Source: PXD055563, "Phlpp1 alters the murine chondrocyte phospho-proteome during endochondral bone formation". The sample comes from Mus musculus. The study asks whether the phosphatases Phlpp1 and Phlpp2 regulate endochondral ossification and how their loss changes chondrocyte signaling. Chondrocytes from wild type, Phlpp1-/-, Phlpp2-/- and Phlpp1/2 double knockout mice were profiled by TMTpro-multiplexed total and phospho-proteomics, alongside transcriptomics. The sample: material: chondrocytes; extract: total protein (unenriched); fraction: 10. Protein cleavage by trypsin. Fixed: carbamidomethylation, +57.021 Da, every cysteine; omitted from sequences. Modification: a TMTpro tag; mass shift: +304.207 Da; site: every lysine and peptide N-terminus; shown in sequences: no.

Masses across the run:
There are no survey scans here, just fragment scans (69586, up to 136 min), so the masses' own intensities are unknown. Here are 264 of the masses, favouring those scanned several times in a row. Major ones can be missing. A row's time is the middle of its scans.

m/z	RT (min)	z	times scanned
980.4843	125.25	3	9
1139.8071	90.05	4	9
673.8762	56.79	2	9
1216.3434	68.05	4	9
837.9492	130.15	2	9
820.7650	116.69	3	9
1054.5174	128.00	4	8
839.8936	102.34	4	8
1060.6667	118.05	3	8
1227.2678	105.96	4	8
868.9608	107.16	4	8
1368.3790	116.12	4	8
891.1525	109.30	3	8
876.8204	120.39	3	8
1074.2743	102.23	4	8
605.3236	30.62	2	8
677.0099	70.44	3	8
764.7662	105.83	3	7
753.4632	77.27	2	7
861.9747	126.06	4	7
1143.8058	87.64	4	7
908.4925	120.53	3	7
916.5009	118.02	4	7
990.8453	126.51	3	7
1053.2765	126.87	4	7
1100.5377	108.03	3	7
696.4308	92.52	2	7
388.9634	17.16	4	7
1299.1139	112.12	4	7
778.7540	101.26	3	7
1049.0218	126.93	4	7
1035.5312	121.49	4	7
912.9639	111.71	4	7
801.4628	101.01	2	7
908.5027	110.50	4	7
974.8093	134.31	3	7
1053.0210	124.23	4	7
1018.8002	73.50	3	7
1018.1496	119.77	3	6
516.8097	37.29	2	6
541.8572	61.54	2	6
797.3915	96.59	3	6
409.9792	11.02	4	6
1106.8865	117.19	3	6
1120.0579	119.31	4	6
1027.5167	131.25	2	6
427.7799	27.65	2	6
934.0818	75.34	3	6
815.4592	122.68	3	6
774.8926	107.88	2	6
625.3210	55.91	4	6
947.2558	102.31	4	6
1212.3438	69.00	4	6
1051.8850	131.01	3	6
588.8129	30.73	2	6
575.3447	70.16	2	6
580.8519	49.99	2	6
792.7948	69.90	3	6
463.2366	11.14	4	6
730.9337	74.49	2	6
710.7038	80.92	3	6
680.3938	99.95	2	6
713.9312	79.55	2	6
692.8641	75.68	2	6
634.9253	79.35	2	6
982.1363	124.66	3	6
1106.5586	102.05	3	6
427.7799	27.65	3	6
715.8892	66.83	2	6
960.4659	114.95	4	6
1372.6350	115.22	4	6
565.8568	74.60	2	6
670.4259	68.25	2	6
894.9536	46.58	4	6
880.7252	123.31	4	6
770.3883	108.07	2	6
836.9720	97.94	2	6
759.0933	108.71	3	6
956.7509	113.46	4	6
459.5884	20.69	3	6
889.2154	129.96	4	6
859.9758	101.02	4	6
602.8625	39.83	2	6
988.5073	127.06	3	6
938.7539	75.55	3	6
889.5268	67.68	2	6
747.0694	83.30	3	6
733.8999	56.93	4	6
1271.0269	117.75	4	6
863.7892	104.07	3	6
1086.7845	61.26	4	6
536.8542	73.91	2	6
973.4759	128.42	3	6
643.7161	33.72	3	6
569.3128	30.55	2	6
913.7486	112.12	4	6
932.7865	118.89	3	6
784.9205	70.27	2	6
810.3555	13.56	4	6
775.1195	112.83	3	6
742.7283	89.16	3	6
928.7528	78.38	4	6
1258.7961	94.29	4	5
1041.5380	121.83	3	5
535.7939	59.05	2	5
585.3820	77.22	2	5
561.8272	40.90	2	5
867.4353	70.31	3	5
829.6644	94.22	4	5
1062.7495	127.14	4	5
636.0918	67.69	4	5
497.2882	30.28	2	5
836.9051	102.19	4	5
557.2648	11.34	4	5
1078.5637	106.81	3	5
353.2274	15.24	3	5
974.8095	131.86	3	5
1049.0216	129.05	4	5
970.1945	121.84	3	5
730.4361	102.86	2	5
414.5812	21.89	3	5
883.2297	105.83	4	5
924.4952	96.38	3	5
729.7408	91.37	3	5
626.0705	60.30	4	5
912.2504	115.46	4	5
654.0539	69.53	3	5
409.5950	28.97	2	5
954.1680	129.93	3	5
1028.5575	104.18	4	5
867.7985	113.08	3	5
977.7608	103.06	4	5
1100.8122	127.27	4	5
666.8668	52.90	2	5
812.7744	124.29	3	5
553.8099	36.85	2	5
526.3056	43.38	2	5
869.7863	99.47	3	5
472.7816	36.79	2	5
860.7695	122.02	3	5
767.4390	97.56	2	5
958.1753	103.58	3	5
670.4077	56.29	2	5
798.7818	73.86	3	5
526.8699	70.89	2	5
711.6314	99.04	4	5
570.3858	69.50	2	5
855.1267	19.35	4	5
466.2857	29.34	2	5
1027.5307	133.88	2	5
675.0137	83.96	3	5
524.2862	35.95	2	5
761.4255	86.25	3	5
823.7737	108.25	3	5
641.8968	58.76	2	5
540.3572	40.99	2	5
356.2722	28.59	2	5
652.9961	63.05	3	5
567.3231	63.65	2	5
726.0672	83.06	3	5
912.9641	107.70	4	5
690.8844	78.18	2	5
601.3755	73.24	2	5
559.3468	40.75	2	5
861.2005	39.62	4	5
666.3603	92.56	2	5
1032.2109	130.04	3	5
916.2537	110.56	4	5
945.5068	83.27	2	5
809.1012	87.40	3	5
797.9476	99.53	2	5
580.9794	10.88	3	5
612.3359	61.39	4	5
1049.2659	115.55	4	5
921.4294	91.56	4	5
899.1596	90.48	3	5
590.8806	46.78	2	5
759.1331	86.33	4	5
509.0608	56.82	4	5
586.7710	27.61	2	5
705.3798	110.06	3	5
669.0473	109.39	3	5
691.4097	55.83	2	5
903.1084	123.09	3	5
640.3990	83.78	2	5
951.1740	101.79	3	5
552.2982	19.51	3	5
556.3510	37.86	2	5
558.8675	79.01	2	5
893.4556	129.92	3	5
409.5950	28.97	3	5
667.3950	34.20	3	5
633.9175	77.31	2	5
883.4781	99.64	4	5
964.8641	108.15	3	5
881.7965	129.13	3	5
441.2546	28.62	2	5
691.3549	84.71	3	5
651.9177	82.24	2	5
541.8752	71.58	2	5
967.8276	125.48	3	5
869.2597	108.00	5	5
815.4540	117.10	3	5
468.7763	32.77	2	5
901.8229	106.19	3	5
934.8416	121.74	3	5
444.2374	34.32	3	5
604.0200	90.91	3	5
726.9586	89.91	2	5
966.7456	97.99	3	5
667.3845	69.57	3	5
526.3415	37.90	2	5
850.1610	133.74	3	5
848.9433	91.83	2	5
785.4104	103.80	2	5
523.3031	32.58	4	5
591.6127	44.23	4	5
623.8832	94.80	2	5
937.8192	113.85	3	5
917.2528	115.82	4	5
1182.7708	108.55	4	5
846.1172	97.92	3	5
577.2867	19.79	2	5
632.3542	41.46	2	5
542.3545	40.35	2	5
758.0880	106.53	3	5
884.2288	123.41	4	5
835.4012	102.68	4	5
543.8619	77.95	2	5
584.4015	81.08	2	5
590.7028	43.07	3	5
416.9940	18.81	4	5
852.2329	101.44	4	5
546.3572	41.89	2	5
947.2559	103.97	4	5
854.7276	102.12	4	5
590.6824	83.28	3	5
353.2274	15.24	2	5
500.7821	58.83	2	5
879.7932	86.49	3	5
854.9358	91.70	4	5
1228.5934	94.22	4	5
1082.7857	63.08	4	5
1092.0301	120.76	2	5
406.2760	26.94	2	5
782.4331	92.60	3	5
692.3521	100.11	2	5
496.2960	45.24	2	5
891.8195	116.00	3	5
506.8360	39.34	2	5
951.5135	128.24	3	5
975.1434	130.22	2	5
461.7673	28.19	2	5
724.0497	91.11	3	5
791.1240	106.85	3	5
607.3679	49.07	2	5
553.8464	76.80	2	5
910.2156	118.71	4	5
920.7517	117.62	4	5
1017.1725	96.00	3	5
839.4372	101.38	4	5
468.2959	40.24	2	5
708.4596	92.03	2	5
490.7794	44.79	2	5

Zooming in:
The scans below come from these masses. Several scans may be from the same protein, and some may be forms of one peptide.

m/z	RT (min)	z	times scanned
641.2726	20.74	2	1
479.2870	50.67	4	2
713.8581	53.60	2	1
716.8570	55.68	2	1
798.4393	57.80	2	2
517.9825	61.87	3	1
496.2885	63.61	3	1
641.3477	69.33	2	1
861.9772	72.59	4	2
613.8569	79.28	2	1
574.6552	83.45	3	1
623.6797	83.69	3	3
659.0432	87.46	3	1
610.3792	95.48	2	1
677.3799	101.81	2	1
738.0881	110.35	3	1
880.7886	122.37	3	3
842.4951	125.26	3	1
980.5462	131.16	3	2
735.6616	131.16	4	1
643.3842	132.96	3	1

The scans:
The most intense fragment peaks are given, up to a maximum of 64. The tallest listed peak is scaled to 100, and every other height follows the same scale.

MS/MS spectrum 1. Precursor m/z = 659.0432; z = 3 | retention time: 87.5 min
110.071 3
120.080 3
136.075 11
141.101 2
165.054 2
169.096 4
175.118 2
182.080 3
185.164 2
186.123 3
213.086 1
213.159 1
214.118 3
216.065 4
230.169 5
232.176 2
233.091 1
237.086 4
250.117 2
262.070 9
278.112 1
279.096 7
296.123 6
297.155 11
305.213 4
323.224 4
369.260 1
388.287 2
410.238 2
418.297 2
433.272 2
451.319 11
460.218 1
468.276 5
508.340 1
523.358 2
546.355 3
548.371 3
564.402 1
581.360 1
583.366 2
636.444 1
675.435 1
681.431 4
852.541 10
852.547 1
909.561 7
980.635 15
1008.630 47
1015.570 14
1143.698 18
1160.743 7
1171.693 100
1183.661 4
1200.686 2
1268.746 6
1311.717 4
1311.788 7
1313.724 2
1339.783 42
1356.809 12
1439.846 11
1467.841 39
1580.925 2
Candidate sequences:
#1 KDGVYPAQLVNY	very strong, 99%
Source protein: Huntingtin-interacting protein 1-related protein (Hip1r, Q9JKY5)
Annotated peaks:
136.08	Imm-Y
141.10	int(PA-CO)
169.10	int(PA)
182.08	y1
185.16	int(LV-CO)
186.12	int(VN-CO)
213.16	int(LV)
214.12	int(VN)
278.11	y2-H2O
279.10	y2-NH3
296.12	y2
297.16	int(PAQ)
305.21	intact tag
369.26	b1++
410.24	int(PAQL)
460.22	int(YPAQ)
852.54	b2
909.56	b3
980.64	a4
1008.63	b4
1143.70	a5
1171.69	b5
1268.75	b6
1311.79	a7
1339.78	b7
1439.85	a8
1467.84	b8
1580.93	b9

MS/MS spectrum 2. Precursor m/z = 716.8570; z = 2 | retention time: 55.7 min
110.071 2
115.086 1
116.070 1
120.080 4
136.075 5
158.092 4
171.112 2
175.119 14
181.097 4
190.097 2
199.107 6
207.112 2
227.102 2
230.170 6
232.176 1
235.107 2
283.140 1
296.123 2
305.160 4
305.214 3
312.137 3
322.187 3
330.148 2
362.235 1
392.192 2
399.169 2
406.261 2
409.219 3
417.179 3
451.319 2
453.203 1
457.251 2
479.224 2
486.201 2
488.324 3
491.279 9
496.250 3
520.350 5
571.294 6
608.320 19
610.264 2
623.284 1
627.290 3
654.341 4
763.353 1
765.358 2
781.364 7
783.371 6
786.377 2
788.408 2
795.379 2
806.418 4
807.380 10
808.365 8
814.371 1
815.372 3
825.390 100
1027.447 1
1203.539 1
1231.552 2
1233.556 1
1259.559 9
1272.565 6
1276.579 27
Candidate sequences:
#1 TSDPTMSSFR	very strong, 99%
Source protein: Collagen alpha-1(XII) chain (Col12a1, Q60847)
Annotated peaks:
120.08	Imm-F
158.09	y1-NH3
171.11	int(PT-CO)
175.12	y1
181.10	int(PT-H2O)
199.11	int(PT)
207.11	int(SF-CO)
235.11	int(SF)
305.16	y2-NH3
305.21	intact tag
312.14	int(PTM-H2O)
322.19	y2
330.15	int(PTM)
392.19	y3-NH3
406.26	b1
409.22	y3
417.18	int(PTMS)
479.22	y4-NH3
496.25	y4
608.32	b3
610.26	y5-NH3
627.29	y5
788.41	b5-H2O
806.42	b5
807.38	y7-H2O
808.37	y7-NH3
825.39	y7
1027.45	y9

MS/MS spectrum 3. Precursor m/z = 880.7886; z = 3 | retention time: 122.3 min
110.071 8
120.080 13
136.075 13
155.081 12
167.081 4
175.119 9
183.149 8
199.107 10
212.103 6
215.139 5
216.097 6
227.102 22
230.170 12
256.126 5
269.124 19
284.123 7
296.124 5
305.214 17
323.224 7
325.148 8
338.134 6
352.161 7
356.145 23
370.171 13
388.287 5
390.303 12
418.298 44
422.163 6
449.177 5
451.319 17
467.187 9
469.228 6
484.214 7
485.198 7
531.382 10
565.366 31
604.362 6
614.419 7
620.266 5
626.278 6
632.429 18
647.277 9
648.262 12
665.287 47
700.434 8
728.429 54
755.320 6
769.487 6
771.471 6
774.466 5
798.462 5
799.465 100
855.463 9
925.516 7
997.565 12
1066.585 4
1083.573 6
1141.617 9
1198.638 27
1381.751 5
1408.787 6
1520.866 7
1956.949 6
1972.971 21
Candidate sequences:
#1 LFYAPTSGGPEELVPIPGNTNY	strong, 90%
Source protein: Collagen alpha-1(XII) chain (Col12a1, Q60847)
Annotated peaks:
120.08	Imm-F
136.08	Imm-Y
155.08	int(GP)
199.11	int(PT)
212.10	int(GGP)
216.10	int(NT)
227.10	int(PE)
269.12	int(PGN)
284.12	int(GPE)
296.12	y2
305.21	intact tag
338.13	int(PEE-H2O)
356.15	int(PEE)
370.17	int(PGNT)
390.30	a1
418.30	b1
469.23	int(PEEL)
484.21	int(PGNTN)
565.37	b2
647.28	y6-H2O
648.26	y6-NH3
665.29	y6
700.43	a3
728.43	b3
771.47	a4
799.47	b4
997.57	b6
1066.59	b7-H2O
1141.62	b8
1198.64	b9

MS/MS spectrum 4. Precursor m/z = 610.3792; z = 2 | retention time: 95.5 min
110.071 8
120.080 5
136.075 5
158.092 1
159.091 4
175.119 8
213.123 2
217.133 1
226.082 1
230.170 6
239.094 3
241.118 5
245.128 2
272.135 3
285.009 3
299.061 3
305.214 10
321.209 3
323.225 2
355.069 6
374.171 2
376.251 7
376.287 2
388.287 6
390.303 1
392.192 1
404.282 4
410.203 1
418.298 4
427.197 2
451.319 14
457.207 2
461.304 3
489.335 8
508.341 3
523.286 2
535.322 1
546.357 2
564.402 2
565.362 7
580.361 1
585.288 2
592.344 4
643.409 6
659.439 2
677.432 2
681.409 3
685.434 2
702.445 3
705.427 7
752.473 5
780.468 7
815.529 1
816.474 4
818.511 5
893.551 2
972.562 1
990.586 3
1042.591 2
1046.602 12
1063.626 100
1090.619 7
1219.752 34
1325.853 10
Candidate sequences:
#1 VMGILINR	strong, 90%
Source protein: Serine/threonine-protein phosphatase 6 regulatory subunit 1 (Ppp6r1, Q7TSI3)
Annotated peaks:
158.09	y1-NH3
175.12	y1
272.14	y2-NH3
305.21	intact tag
376.29	a1
404.28	b1
535.32	b2
592.34	b3
677.43	a4
685.43	y6
705.43	b4
816.47	y7
818.51	b5
1219.75	p

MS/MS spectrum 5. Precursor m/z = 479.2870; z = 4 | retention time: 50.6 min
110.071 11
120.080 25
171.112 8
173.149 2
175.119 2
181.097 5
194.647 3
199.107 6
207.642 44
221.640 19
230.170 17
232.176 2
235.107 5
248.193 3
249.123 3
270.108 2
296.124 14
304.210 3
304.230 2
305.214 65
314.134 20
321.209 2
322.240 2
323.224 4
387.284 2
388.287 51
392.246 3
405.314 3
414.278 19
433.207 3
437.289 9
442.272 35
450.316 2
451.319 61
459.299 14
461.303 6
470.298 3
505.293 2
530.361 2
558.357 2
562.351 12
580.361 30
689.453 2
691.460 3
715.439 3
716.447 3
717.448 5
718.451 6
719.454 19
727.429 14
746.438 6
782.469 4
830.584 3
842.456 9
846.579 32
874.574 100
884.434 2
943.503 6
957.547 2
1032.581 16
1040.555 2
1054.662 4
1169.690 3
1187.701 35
Candidate sequences:
#1 HKPTDFEK	very strong, 99%
Source protein: Protein FAM162A (Fam162a, Q9D6U8)
Annotated peaks:
110.07	Imm-H
120.08	Imm-F
171.11	int(PT-CO)
181.10	int(PT-H2O)
199.11	int(PT)
221.64	b1++
296.12	int(PTD-H2O)
305.21	intact tag
314.13	int(PTD)
414.28	a1
442.27	b1
451.32	y1
530.36	int(KP)
562.35	y2-H2O
580.36	y2
727.43	y3
746.44	int(KPTD)
842.46	y4
846.58	a2
874.57	b2
943.50	y5
1040.56	y6
1054.66	b4-H2O
1169.69	b5-H2O
1187.70	b5

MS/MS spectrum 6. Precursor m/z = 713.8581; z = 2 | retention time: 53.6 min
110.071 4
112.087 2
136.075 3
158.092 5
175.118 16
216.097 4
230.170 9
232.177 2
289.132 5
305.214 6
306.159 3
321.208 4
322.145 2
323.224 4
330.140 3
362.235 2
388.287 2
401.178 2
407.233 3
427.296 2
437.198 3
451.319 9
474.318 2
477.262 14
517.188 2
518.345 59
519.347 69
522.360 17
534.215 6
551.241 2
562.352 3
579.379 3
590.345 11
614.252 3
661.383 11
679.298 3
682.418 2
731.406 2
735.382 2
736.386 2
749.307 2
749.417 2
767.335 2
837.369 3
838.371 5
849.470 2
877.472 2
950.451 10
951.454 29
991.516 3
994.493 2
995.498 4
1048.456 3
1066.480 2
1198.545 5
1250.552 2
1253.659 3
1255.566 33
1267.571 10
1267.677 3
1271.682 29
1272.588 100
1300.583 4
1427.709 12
Candidate sequences:
#1 GDIASQNMMR	very strong, 99%
Source protein: Collagen alpha-1(XII) chain (Col12a1, Q60847)
Annotated peaks:
112.09	Imm-R-NH3
158.09	y1-NH3
175.12	y1
289.13	y2-NH3
305.21	intact tag
306.16	y2
362.24	b1
437.20	y3
477.26	b2
534.22	y4-NH3
551.24	y4
562.35	a3
590.35	b3
661.38	b4
679.30	y5
749.31	y6-NH3
837.37	y7
950.45	y8
1048.46	y9-NH3

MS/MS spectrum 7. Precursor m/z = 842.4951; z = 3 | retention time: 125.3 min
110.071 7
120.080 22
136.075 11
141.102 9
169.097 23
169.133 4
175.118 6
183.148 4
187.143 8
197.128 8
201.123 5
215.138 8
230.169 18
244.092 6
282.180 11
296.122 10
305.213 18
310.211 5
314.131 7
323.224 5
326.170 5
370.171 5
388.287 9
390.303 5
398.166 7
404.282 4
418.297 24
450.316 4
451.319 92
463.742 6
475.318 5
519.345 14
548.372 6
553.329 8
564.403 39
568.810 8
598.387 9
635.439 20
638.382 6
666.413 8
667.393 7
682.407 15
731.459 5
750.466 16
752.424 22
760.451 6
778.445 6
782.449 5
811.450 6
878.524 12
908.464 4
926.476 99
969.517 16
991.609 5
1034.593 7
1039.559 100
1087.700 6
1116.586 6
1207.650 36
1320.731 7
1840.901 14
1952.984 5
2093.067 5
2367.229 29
Candidate sequences:
#1 ITYEDLPAIITIQDAIK	very strong, 99%
Source protein: Xanthine dehydrogenase/oxidase (Xdh, Q00519)
Annotated peaks:
136.08	Imm-Y
141.10	int(PA-CO)
169.10	int(PA)
187.14	int(IT-CO)
197.13	int(IT-H2O)
215.14	int(IT)
244.09	int(QD)
282.18	int(LPA)
305.21	intact tag
326.17	int(DLP)
390.30	a1
418.30	b1
451.32	y1
519.35	b2
564.40	y2
635.44	y3
682.41	b3
750.47	y4
811.45	b4
878.52	y5
908.46	b5-H2O
926.48	b5
991.61	y6
1039.56	b6
1207.65	b8
1320.73	b9
Likely interfering peptide: TFITSDFMTGVPATPGNEIPVEVVLK (4+), giving b2 553.33, b3 666.41, b6 969.52, y7 1087.70, b7 1116.59

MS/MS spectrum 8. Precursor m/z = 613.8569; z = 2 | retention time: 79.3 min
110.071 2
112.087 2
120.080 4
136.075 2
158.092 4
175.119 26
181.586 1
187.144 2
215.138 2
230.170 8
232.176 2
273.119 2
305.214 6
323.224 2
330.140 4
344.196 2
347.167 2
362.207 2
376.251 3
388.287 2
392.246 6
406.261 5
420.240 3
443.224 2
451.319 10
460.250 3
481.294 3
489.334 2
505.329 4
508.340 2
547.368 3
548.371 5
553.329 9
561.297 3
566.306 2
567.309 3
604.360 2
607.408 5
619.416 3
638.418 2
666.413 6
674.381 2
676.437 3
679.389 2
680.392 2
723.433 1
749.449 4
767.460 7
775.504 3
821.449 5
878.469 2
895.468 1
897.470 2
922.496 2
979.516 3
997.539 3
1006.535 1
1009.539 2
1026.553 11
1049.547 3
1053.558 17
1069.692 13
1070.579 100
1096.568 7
Candidate sequences:
#1 TFITIGDR	very strong, 99%
Source protein: Dual specificity mitogen-activated protein kinase kinase 3 (Map2k3, O09110)
Annotated peaks:
112.09	Imm-R-NH3
120.08	Imm-F
158.09	y1-NH3
175.12	y1
273.12	y2-NH3
305.21	intact tag
330.14	y3-NH3
344.20	int(FIT-H2O)
347.17	y3
362.21	int(FIT)
406.26	b1
443.22	y4-NH3
460.25	y4
553.33	b2
561.30	y5
638.42	a3
666.41	b3
674.38	y6
749.45	b4-H2O
767.46	b4
821.45	y7

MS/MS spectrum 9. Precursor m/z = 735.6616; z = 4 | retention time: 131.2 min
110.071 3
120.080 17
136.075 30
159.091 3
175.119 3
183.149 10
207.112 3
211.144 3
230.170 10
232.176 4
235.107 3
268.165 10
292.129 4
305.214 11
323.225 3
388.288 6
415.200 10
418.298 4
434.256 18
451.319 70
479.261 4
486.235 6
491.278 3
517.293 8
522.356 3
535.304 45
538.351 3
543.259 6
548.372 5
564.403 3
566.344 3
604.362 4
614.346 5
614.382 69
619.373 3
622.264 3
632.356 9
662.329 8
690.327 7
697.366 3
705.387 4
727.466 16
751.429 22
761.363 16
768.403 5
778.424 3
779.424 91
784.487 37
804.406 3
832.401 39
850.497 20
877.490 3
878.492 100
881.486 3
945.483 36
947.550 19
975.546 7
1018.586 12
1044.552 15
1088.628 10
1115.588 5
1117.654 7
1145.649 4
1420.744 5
Candidate sequences:
#1 ETPFVPIGM[Oxidation]AGFAAIVAYGLYK	very strong, 99%
Source protein: HIG1 domain family member 1A, mitochondrial (Higd1a, Q9JLR9)
Annotated peaks:
120.08	Imm-F
136.08	Imm-Y
183.15	int(PI-CO)
207.11	int(AY-CO)
211.14	int(PI)
235.11	int(AY)
268.17	int(PIG)
292.13	int(AYG)
305.21	intact tag
415.20	int(PIGM[Oxidation])
434.26	b1
451.32	y1
486.24	int(PIGM[Oxidation]A)
517.29	b2-H2O
535.30	b2
543.26	int(PIGM[Oxidation]AG)
604.36	a3
614.35	b3-H2O
614.38	y2
632.36	b3
727.47	y3
751.43	a4
779.42	b4
784.49	y4
850.50	a5
878.49	b5
947.55	y5
975.55	b6
1018.59	y6
1088.63	b7
1117.65	y7
1145.65	b8
1420.74	b11

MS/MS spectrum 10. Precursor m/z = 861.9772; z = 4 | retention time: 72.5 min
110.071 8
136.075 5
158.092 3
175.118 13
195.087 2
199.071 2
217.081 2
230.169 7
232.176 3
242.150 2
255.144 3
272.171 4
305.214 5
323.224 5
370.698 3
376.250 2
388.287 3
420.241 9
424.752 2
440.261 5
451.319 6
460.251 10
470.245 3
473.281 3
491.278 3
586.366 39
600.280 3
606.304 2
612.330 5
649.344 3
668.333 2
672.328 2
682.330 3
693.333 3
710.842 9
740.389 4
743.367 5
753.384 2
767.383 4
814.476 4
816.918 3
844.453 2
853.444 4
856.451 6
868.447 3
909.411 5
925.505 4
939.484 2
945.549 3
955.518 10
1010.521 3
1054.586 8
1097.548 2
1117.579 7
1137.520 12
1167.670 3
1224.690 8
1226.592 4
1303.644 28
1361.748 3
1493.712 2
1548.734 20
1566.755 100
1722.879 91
Candidate sequences:
#1 EQTTVKPTEAPTEPPTPSPPPTIPPAR	weak, 60%
#2 another sequence or form	weak, 40%
Source protein: Collagen alpha-1(XII) chain (Col12a1, Q60847), if the peptide is right
Annotated peaks:
158.09	y1-NH3
175.12	y1
305.21	intact tag
424.75	y8++
440.26	y4
473.28	y9++
945.55	y9

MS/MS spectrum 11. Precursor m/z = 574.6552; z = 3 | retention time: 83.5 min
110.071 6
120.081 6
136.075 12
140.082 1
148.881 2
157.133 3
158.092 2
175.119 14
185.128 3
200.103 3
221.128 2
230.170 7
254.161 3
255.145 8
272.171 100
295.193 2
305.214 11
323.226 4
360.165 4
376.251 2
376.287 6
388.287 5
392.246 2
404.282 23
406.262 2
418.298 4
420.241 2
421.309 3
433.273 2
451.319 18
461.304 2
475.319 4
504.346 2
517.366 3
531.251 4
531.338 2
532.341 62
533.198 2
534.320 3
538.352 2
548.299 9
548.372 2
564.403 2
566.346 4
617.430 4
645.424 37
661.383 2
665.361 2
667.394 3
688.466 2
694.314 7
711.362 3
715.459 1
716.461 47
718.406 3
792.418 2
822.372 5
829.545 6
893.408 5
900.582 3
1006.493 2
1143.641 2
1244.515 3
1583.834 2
Candidate sequences:
#1 VQIALAQYSGDPR	very strong, 99%
Source protein: Collagen alpha-1(XII) chain (Col12a1, Q60847)
Annotated peaks:
136.08	Imm-Y
157.13	int(IA-CO)
158.09	y1-NH3
175.12	y1
185.13	int(IA)
200.10	int(AQ)
254.16	y2-H2O
255.15	y2-NH3
272.17	y2
305.21	intact tag
376.29	a1
404.28	b1
504.35	a2
531.25	y5
532.34	b2
617.43	a3
645.42	b3
688.47	a4
694.31	y6
716.46	b4
822.37	y7
829.55	b5
893.41	y8
900.58	b6
1006.49	y9

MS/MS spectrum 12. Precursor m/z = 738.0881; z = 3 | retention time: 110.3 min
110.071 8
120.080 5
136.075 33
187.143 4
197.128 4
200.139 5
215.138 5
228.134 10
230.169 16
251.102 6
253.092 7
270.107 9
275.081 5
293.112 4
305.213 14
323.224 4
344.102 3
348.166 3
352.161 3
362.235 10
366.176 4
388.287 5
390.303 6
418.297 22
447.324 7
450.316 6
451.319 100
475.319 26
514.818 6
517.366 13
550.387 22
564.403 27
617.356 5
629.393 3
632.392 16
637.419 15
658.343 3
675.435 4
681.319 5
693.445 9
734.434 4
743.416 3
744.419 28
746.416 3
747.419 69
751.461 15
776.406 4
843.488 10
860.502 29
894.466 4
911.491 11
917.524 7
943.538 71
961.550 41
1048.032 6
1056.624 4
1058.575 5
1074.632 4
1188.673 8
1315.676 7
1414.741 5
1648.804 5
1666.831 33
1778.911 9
Candidate sequences:
#1 IVDDLTINLCNSVK	very strong, 99%
Source protein: Collagen alpha-1(XII) chain (Col12a1, Q60847)
Annotated peaks:
187.14	int(LT-CO)
197.13	int(LT-H2O)
200.14	int(IN-CO)
215.14	int(LT)
228.13	int(IN)
275.08	int(CN)
305.21	intact tag
390.30	a1
418.30	b1
451.32	y1
517.37	b2
550.39	y2
632.39	b3
637.42	y3
734.43	y4-NH3
747.42	b4
751.46	y4
860.50	b5
894.47	y5-NH3
911.49	y5
943.54	b6-H2O
961.55	b6
1056.62	b7-H2O
1074.63	b7
1188.67	b8
Likely interfering peptide: GLPGDVTNQEVHDLLSDYELK (4+), giving b2 475.32, y2 564.40, b4 629.39, y3 693.45, b5 744.42, b6 843.49, b8 1058.58, b10 1315.68, b11 1414.74, b13 1666.83

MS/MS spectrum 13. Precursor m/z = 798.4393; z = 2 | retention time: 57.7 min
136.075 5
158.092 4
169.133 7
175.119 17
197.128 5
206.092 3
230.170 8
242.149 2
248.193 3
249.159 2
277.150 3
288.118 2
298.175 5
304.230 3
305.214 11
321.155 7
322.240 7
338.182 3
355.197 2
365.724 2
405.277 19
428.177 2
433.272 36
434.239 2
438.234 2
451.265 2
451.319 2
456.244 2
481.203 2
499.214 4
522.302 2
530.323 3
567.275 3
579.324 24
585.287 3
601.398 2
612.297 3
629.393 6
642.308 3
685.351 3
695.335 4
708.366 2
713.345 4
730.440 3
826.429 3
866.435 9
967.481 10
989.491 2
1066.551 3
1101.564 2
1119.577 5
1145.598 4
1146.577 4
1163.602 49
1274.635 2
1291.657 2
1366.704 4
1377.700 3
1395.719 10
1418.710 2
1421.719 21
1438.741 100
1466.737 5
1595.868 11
Candidate sequences:
#1 QPVTGTEGALYR	very strong, 99%
Source protein: LIM and cysteine-rich domains protein 1 (Lmcd1, Q8VEE1)
Annotated peaks:
136.08	Imm-Y
158.09	y1-NH3
169.13	int(PV-CO)
175.12	y1
197.13	int(PV)
242.15	int(GAL)
288.12	int(GTE)
298.18	int(PVT)
305.21	intact tag
321.16	y2-NH3
338.18	y2
355.20	int(PVTG)
405.28	a1
433.27	b1
434.24	y3-NH3
451.27	y3
456.24	int(PVTGT)
522.30	y4
530.32	b2
579.32	y5
585.29	int(PVTGTE)
601.40	a3
629.39	b3
708.37	y6
730.44	b4
866.44	y8
967.48	y9
1066.55	y10
1146.58	y11-NH3
1163.60	y11
1595.87	p

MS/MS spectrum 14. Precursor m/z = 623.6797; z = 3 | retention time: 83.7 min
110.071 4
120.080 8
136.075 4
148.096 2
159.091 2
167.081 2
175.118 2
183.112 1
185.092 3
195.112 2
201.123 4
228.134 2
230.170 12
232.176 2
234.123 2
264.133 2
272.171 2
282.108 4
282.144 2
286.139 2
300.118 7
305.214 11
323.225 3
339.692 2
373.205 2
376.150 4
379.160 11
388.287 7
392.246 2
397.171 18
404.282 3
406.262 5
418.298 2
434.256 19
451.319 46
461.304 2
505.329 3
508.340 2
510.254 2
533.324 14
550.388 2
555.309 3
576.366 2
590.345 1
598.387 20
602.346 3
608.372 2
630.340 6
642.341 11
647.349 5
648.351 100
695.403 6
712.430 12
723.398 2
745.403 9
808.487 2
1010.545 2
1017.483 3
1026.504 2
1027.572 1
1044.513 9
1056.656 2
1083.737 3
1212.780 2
Candidate sequences:
#1 EVDPPSDLNFK	very strong, 99%
Source protein: Collagen alpha-1(XII) chain (Col12a1, Q60847)
Annotated peaks:
120.08	Imm-F
167.08	int(PS-H2O)
185.09	int(PS)
195.11	int(PP)
228.13	int(LN)
264.13	int(PPS-H2O)
282.11	int(PSD-H2O)
282.14	int(PPS)
300.12	int(PSD)
305.21	intact tag
397.17	int(DPPS)
406.26	a1
434.26	b1
451.32	y1
505.33	a2
510.25	int(PPSDL)
533.32	b2
598.39	y2
630.34	b3-H2O
648.35	b3
695.40	y3-NH3
712.43	y3
745.40	b4
808.49	y4-NH3
1010.55	y6-NH3
1026.50	b7-H2O
1027.57	y6
1044.51	b7

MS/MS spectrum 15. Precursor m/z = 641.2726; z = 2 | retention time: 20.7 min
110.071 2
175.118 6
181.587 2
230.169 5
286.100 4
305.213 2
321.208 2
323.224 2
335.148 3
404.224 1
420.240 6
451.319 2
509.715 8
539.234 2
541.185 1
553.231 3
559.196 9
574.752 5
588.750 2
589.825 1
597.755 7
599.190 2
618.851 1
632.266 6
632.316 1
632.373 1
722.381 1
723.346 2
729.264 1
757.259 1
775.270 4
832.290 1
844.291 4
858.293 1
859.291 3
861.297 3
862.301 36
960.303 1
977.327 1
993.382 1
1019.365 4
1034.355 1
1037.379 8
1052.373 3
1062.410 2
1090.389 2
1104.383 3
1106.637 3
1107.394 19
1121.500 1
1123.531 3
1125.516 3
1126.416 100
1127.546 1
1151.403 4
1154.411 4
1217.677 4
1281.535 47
Candidate sequences:
#1 DSSEASDSAS with a sodium ion in place of a proton (+21.982 Da); the site is not settled	weak, 40%
#2 another sequence or form	weak, 60%
Source protein: N-alpha-acetyltransferase 10 (Naa10, Q9QY36), if the peptide is right
Annotated peaks:
305.21	intact tag
420.24	b1
541.19	y6-H2O
559.20	y6
632.27	p-H2O++
723.35	b4
757.26	y8-H2O
775.27	y8
844.29	y9-H2O
862.30	y9
1281.54	p

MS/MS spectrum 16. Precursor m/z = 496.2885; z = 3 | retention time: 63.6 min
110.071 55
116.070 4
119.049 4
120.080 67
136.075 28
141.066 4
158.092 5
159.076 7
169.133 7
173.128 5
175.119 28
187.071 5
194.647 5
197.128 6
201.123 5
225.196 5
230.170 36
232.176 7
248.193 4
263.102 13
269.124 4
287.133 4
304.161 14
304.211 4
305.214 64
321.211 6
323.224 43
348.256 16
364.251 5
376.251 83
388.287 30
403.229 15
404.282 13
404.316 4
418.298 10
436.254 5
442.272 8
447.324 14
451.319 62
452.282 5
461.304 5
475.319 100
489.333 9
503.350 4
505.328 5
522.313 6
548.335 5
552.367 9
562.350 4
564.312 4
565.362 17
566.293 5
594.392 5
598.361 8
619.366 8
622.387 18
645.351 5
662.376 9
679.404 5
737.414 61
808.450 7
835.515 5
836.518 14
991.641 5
Candidate sequences:
#1 AVFDANNK	very strong, 99%
Source protein: Active breakpoint cluster region-related protein (Abr, Q5SSL4)
Annotated peaks:
120.08	Imm-F
159.08	int(DA-CO)
187.07	int(DA)
263.10	int(FD)
305.21	intact tag
348.26	a1
376.25	b1
447.32	a2
451.32	y1
475.32	b2
548.34	y2-NH3
565.36	y2
594.39	a3
622.39	b3
662.38	y3-NH3
679.40	y3
737.41	b4
808.45	b5

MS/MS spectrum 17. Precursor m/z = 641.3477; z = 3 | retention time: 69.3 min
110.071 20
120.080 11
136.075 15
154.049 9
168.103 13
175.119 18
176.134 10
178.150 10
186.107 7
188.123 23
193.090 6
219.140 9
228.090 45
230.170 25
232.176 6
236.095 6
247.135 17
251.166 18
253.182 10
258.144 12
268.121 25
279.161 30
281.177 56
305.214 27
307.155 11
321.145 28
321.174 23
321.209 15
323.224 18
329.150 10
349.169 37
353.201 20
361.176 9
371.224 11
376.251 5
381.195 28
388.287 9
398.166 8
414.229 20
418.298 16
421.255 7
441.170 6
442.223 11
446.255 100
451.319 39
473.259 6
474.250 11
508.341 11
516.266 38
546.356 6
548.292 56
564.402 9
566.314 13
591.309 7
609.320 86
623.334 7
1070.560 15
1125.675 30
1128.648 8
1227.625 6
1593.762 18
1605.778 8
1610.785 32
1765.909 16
Candidate sequences: no reliable match

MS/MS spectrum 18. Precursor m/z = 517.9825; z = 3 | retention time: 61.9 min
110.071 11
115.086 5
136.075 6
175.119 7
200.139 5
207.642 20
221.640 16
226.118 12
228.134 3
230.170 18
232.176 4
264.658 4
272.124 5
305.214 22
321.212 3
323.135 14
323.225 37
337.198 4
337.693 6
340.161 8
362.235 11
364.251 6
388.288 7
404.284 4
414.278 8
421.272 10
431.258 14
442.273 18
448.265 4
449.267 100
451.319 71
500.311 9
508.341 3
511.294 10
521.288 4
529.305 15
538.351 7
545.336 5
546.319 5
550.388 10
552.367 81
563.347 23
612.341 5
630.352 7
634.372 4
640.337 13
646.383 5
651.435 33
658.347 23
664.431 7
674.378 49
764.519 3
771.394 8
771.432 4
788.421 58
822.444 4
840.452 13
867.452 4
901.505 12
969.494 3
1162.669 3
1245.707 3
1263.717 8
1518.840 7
Candidate sequences:
#1 GSPQNLVTK	very strong, 99%
Source protein: Collagen alpha-1(XII) chain (Col12a1, Q60847)
Annotated peaks:
200.14	int(NL-CO)
226.12	int(PQ)
228.13	int(NL)
305.21	intact tag
340.16	int(PQN)
362.24	b1
421.27	a2
431.26	b2-H2O
449.27	b2
451.32	y1
546.32	b3
552.37	y2
646.38	a4
651.44	y3
674.38	b4
764.52	y4
771.39	b5-NH3
788.42	b5
901.51	b6

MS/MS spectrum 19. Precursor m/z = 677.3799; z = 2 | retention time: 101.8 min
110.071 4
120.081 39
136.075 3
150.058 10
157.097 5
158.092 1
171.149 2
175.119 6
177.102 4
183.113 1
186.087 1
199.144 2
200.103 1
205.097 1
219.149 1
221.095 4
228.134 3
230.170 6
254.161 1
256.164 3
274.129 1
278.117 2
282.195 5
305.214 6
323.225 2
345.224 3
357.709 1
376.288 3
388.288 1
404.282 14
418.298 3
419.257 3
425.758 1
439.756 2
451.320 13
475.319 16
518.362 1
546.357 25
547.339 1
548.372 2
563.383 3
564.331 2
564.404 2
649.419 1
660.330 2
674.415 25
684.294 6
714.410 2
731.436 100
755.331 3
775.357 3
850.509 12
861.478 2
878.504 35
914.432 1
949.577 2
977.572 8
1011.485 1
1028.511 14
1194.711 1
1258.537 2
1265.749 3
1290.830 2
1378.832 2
Candidate sequences:
#1 VAAQGFVVGAM	very strong, 99%
Source protein: HIG1 domain family member 1A, mitochondrial (Higd1a, Q9JLR9)
Annotated peaks:
120.08	Imm-F
150.06	y1
157.10	int(VG)
158.09	int(QG-CO)
171.15	int(VV-CO)
177.10	int(GF-CO)
186.09	int(QG)
199.14	int(VV)
200.10	int(AQ)
205.10	int(GF)
221.10	y2
228.13	int(VGA)
256.16	int(VVG)
278.12	y3
305.21	intact tag
376.29	a1
404.28	b1
475.32	b2
518.36	a3
546.36	b3
674.42	b4
714.41	b5-NH3
731.44	b5
850.51	a6
861.48	b6-NH3
878.50	b6
949.58	a7
977.57	b7

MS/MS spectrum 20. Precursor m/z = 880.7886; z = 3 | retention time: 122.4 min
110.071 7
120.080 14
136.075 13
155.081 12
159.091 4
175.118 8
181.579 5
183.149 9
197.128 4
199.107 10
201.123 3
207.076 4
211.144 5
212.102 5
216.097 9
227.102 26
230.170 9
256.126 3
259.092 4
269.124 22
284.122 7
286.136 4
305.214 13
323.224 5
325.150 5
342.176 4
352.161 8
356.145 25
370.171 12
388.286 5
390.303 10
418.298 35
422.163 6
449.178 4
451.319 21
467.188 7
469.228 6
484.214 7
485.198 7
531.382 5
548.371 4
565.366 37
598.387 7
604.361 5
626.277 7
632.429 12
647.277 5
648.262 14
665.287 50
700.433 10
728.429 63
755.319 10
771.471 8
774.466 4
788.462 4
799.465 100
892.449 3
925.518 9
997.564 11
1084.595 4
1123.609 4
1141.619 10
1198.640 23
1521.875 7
The same precursor as scan 3 and at about the same time. The peaks in common include that scan's b1, b2, b3, b4, b6, b8, b9 and y6.
Candidate sequences:
#1 LFYAPTSGGPEELVPIPGNTNY	strong, 90%
Source protein: Collagen alpha-1(XII) chain (Col12a1, Q60847)
Annotated peaks:
120.08	Imm-F
136.08	Imm-Y
155.08	int(GP)
183.15	int(PI-CO)
197.13	int(VP)
199.11	int(PT)
211.14	int(PI)
212.10	int(GGP)
216.10	int(NT)
227.10	int(PE)
259.09	int(EE)
269.12	int(PGN)
284.12	int(GPE)
305.21	intact tag
356.15	int(PEE)
370.17	int(PGNT)
390.30	a1
418.30	b1
469.23	int(PEEL)
484.21	int(PGNTN)
565.37	b2
647.28	y6-H2O
648.26	y6-NH3
665.29	y6
700.43	a3
728.43	b3
771.47	a4
799.47	b4
997.56	b6
1084.60	b7
1123.61	b8-H2O
1141.62	b8
1198.64	b9

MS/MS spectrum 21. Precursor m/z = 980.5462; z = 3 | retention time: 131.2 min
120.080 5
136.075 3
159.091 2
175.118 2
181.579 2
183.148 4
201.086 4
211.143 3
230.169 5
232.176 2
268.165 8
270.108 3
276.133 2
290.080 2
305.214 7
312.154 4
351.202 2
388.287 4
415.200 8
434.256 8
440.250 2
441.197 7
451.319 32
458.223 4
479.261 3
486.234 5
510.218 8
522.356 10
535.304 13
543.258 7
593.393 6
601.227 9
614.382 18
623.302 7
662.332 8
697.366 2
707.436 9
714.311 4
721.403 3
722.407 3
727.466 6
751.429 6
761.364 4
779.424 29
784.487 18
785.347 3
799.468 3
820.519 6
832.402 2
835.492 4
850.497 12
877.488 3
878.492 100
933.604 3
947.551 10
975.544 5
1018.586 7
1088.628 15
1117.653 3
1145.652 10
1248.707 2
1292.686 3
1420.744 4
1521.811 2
The same neutral mass as scan 9, at another charge and at about the same time. Recurring here: scan 9's b11, y1, y2, y3, y4, y5, y6 and y7.
Candidate sequences:
#1 ETPFVPIGM[Oxidation]AGFAAIVAYGLYK	very strong, 99%
Source protein: HIG1 domain family member 1A, mitochondrial (Higd1a, Q9JLR9)
Annotated peaks:
120.08	Imm-F
136.08	Imm-Y
183.15	int(PI-CO)
211.14	int(PI)
268.17	int(PIG)
276.13	int(AGF)
305.21	intact tag
415.20	int(PIGM[Oxidation])
434.26	b1
451.32	y1
486.23	int(PIGM[Oxidation]A)
535.30	b2
543.26	int(PIGM[Oxidation]AG)
614.38	y2
727.47	y3
751.43	a4
779.42	b4
784.49	y4
850.50	a5
878.49	b5
947.55	y5
975.54	b6
1018.59	y6
1088.63	b7
1117.65	y7
1145.65	b8
1292.69	b9
1420.74	b11

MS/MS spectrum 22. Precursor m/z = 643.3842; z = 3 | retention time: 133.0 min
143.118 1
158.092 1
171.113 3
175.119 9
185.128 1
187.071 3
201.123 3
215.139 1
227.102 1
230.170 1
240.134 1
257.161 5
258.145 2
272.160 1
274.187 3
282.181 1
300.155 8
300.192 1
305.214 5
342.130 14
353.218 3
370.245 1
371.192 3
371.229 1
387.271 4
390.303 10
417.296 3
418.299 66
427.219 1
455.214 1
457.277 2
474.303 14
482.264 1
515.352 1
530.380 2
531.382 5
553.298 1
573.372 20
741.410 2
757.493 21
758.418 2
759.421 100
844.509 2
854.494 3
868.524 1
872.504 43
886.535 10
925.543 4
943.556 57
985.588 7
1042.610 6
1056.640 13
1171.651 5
Candidate sequences:
#1 IPEDILGEIAVSIVR	very strong, 99%
Source protein: Dual specificity mitogen-activated protein kinase kinase 3 (Map2k3, O09110)
Annotated peaks:
143.12	int(LG-CO)
158.09	y1-NH3
171.11	int(LG)
175.12	y1
185.13	int(IA)
187.07	int(GE)
201.12	int(SI)
227.10	int(PE)
240.13	int(AVS-H2O)
257.16	y2-NH3
258.15	int(AVS)
274.19	y2
282.18	int(VSI-H2O)
300.16	int(LGE)
300.19	int(VSI)
305.21	intact tag
342.13	int(PED)
370.25	y3-NH3
371.19	int(GEIA)
371.23	int(IAVS)
387.27	y3
390.30	a1
418.30	b1
455.21	int(PEDI)
457.28	y4-NH3
474.30	y4
515.35	b2
573.37	y5
741.41	b4-H2O
757.49	y7
759.42	b4
844.51	a5
854.49	b5-H2O
868.52	y8-H2O
872.50	b5
886.54	y8
925.54	y9-H2O
943.56	y9
985.59	b6
1042.61	b7
1056.64	y10
1171.65	b8

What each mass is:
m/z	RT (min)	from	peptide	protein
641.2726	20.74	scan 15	DSSEASDSAS plus a sodium ion in place of a proton (+21.982 Da), site not determined (only a guess)	Naa10, if the peptide is right
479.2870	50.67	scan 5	HKPTDFEK	Fam162a
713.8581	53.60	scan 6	GDIASQNMMR	Col12a1
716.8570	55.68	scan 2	TSDPTMSSFR	Col12a1
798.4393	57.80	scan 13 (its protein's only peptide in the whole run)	QPVTGTEGALYR	Lmcd1 (rests on one peptide)
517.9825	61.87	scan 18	GSPQNLVTK	Col12a1
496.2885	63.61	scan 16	AVFDANNK	Abr
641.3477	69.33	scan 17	unassigned	-
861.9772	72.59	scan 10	EQTTVKPTEAPTEPPTPSPPPTIPPAR (uncertain)	Col12a1, if the peptide is right
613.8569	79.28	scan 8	TFITIGDR	Map2k3
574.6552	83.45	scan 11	VQIALAQYSGDPR	Col12a1
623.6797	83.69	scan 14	EVDPPSDLNFK	Col12a1
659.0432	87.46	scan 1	KDGVYPAQLVNY	Hip1r
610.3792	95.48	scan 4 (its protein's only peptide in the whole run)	VMGILINR	Ppp6r1 (rests on one peptide)
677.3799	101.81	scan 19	VAAQGFVVGAM	Higd1a
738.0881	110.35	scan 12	IVDDLTINLCNSVK	Col12a1
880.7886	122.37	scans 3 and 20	LFYAPTSGGPEELVPIPGNTNY	Col12a1
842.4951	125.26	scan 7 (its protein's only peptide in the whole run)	ITYEDLPAIITIQDAIK	Xdh (rests on one peptide)
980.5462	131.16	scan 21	ETPFVPIGM[Oxidation]AGFAAIVAYGLYK	Higd1a
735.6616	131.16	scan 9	ETPFVPIGM[Oxidation]AGFAAIVAYGLYK	Higd1a
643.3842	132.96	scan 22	IPEDILGEIAVSIVR	Map2k3

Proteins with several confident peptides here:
- Scans 2, 3, 6, 11, 12, 14, 18 and 20: 7 peptides of Collagen alpha-1(XII) chain (Col12a1, Q60847). These scans cover residues 24-34, 906-914, 1095-1104, 1236-1248, 1367-1380, 1878-1899 and 2898-2907 of its 3120 residues. Scan 10 may belong here too.
- Scans 8 and 22: 2 peptides of Dual specificity mitogen-activated protein kinase kinase 3 (Map2k3, O09110). These scans cover residues 48-55 and 161-175 of its 347 residues.
- Scans 9, 19 and 21: 2 peptides of HIG1 domain family member 1A, mitochondrial (Higd1a, Q9JLR9). These scans cover residues 26-47 and 65-75 of its 95 residues.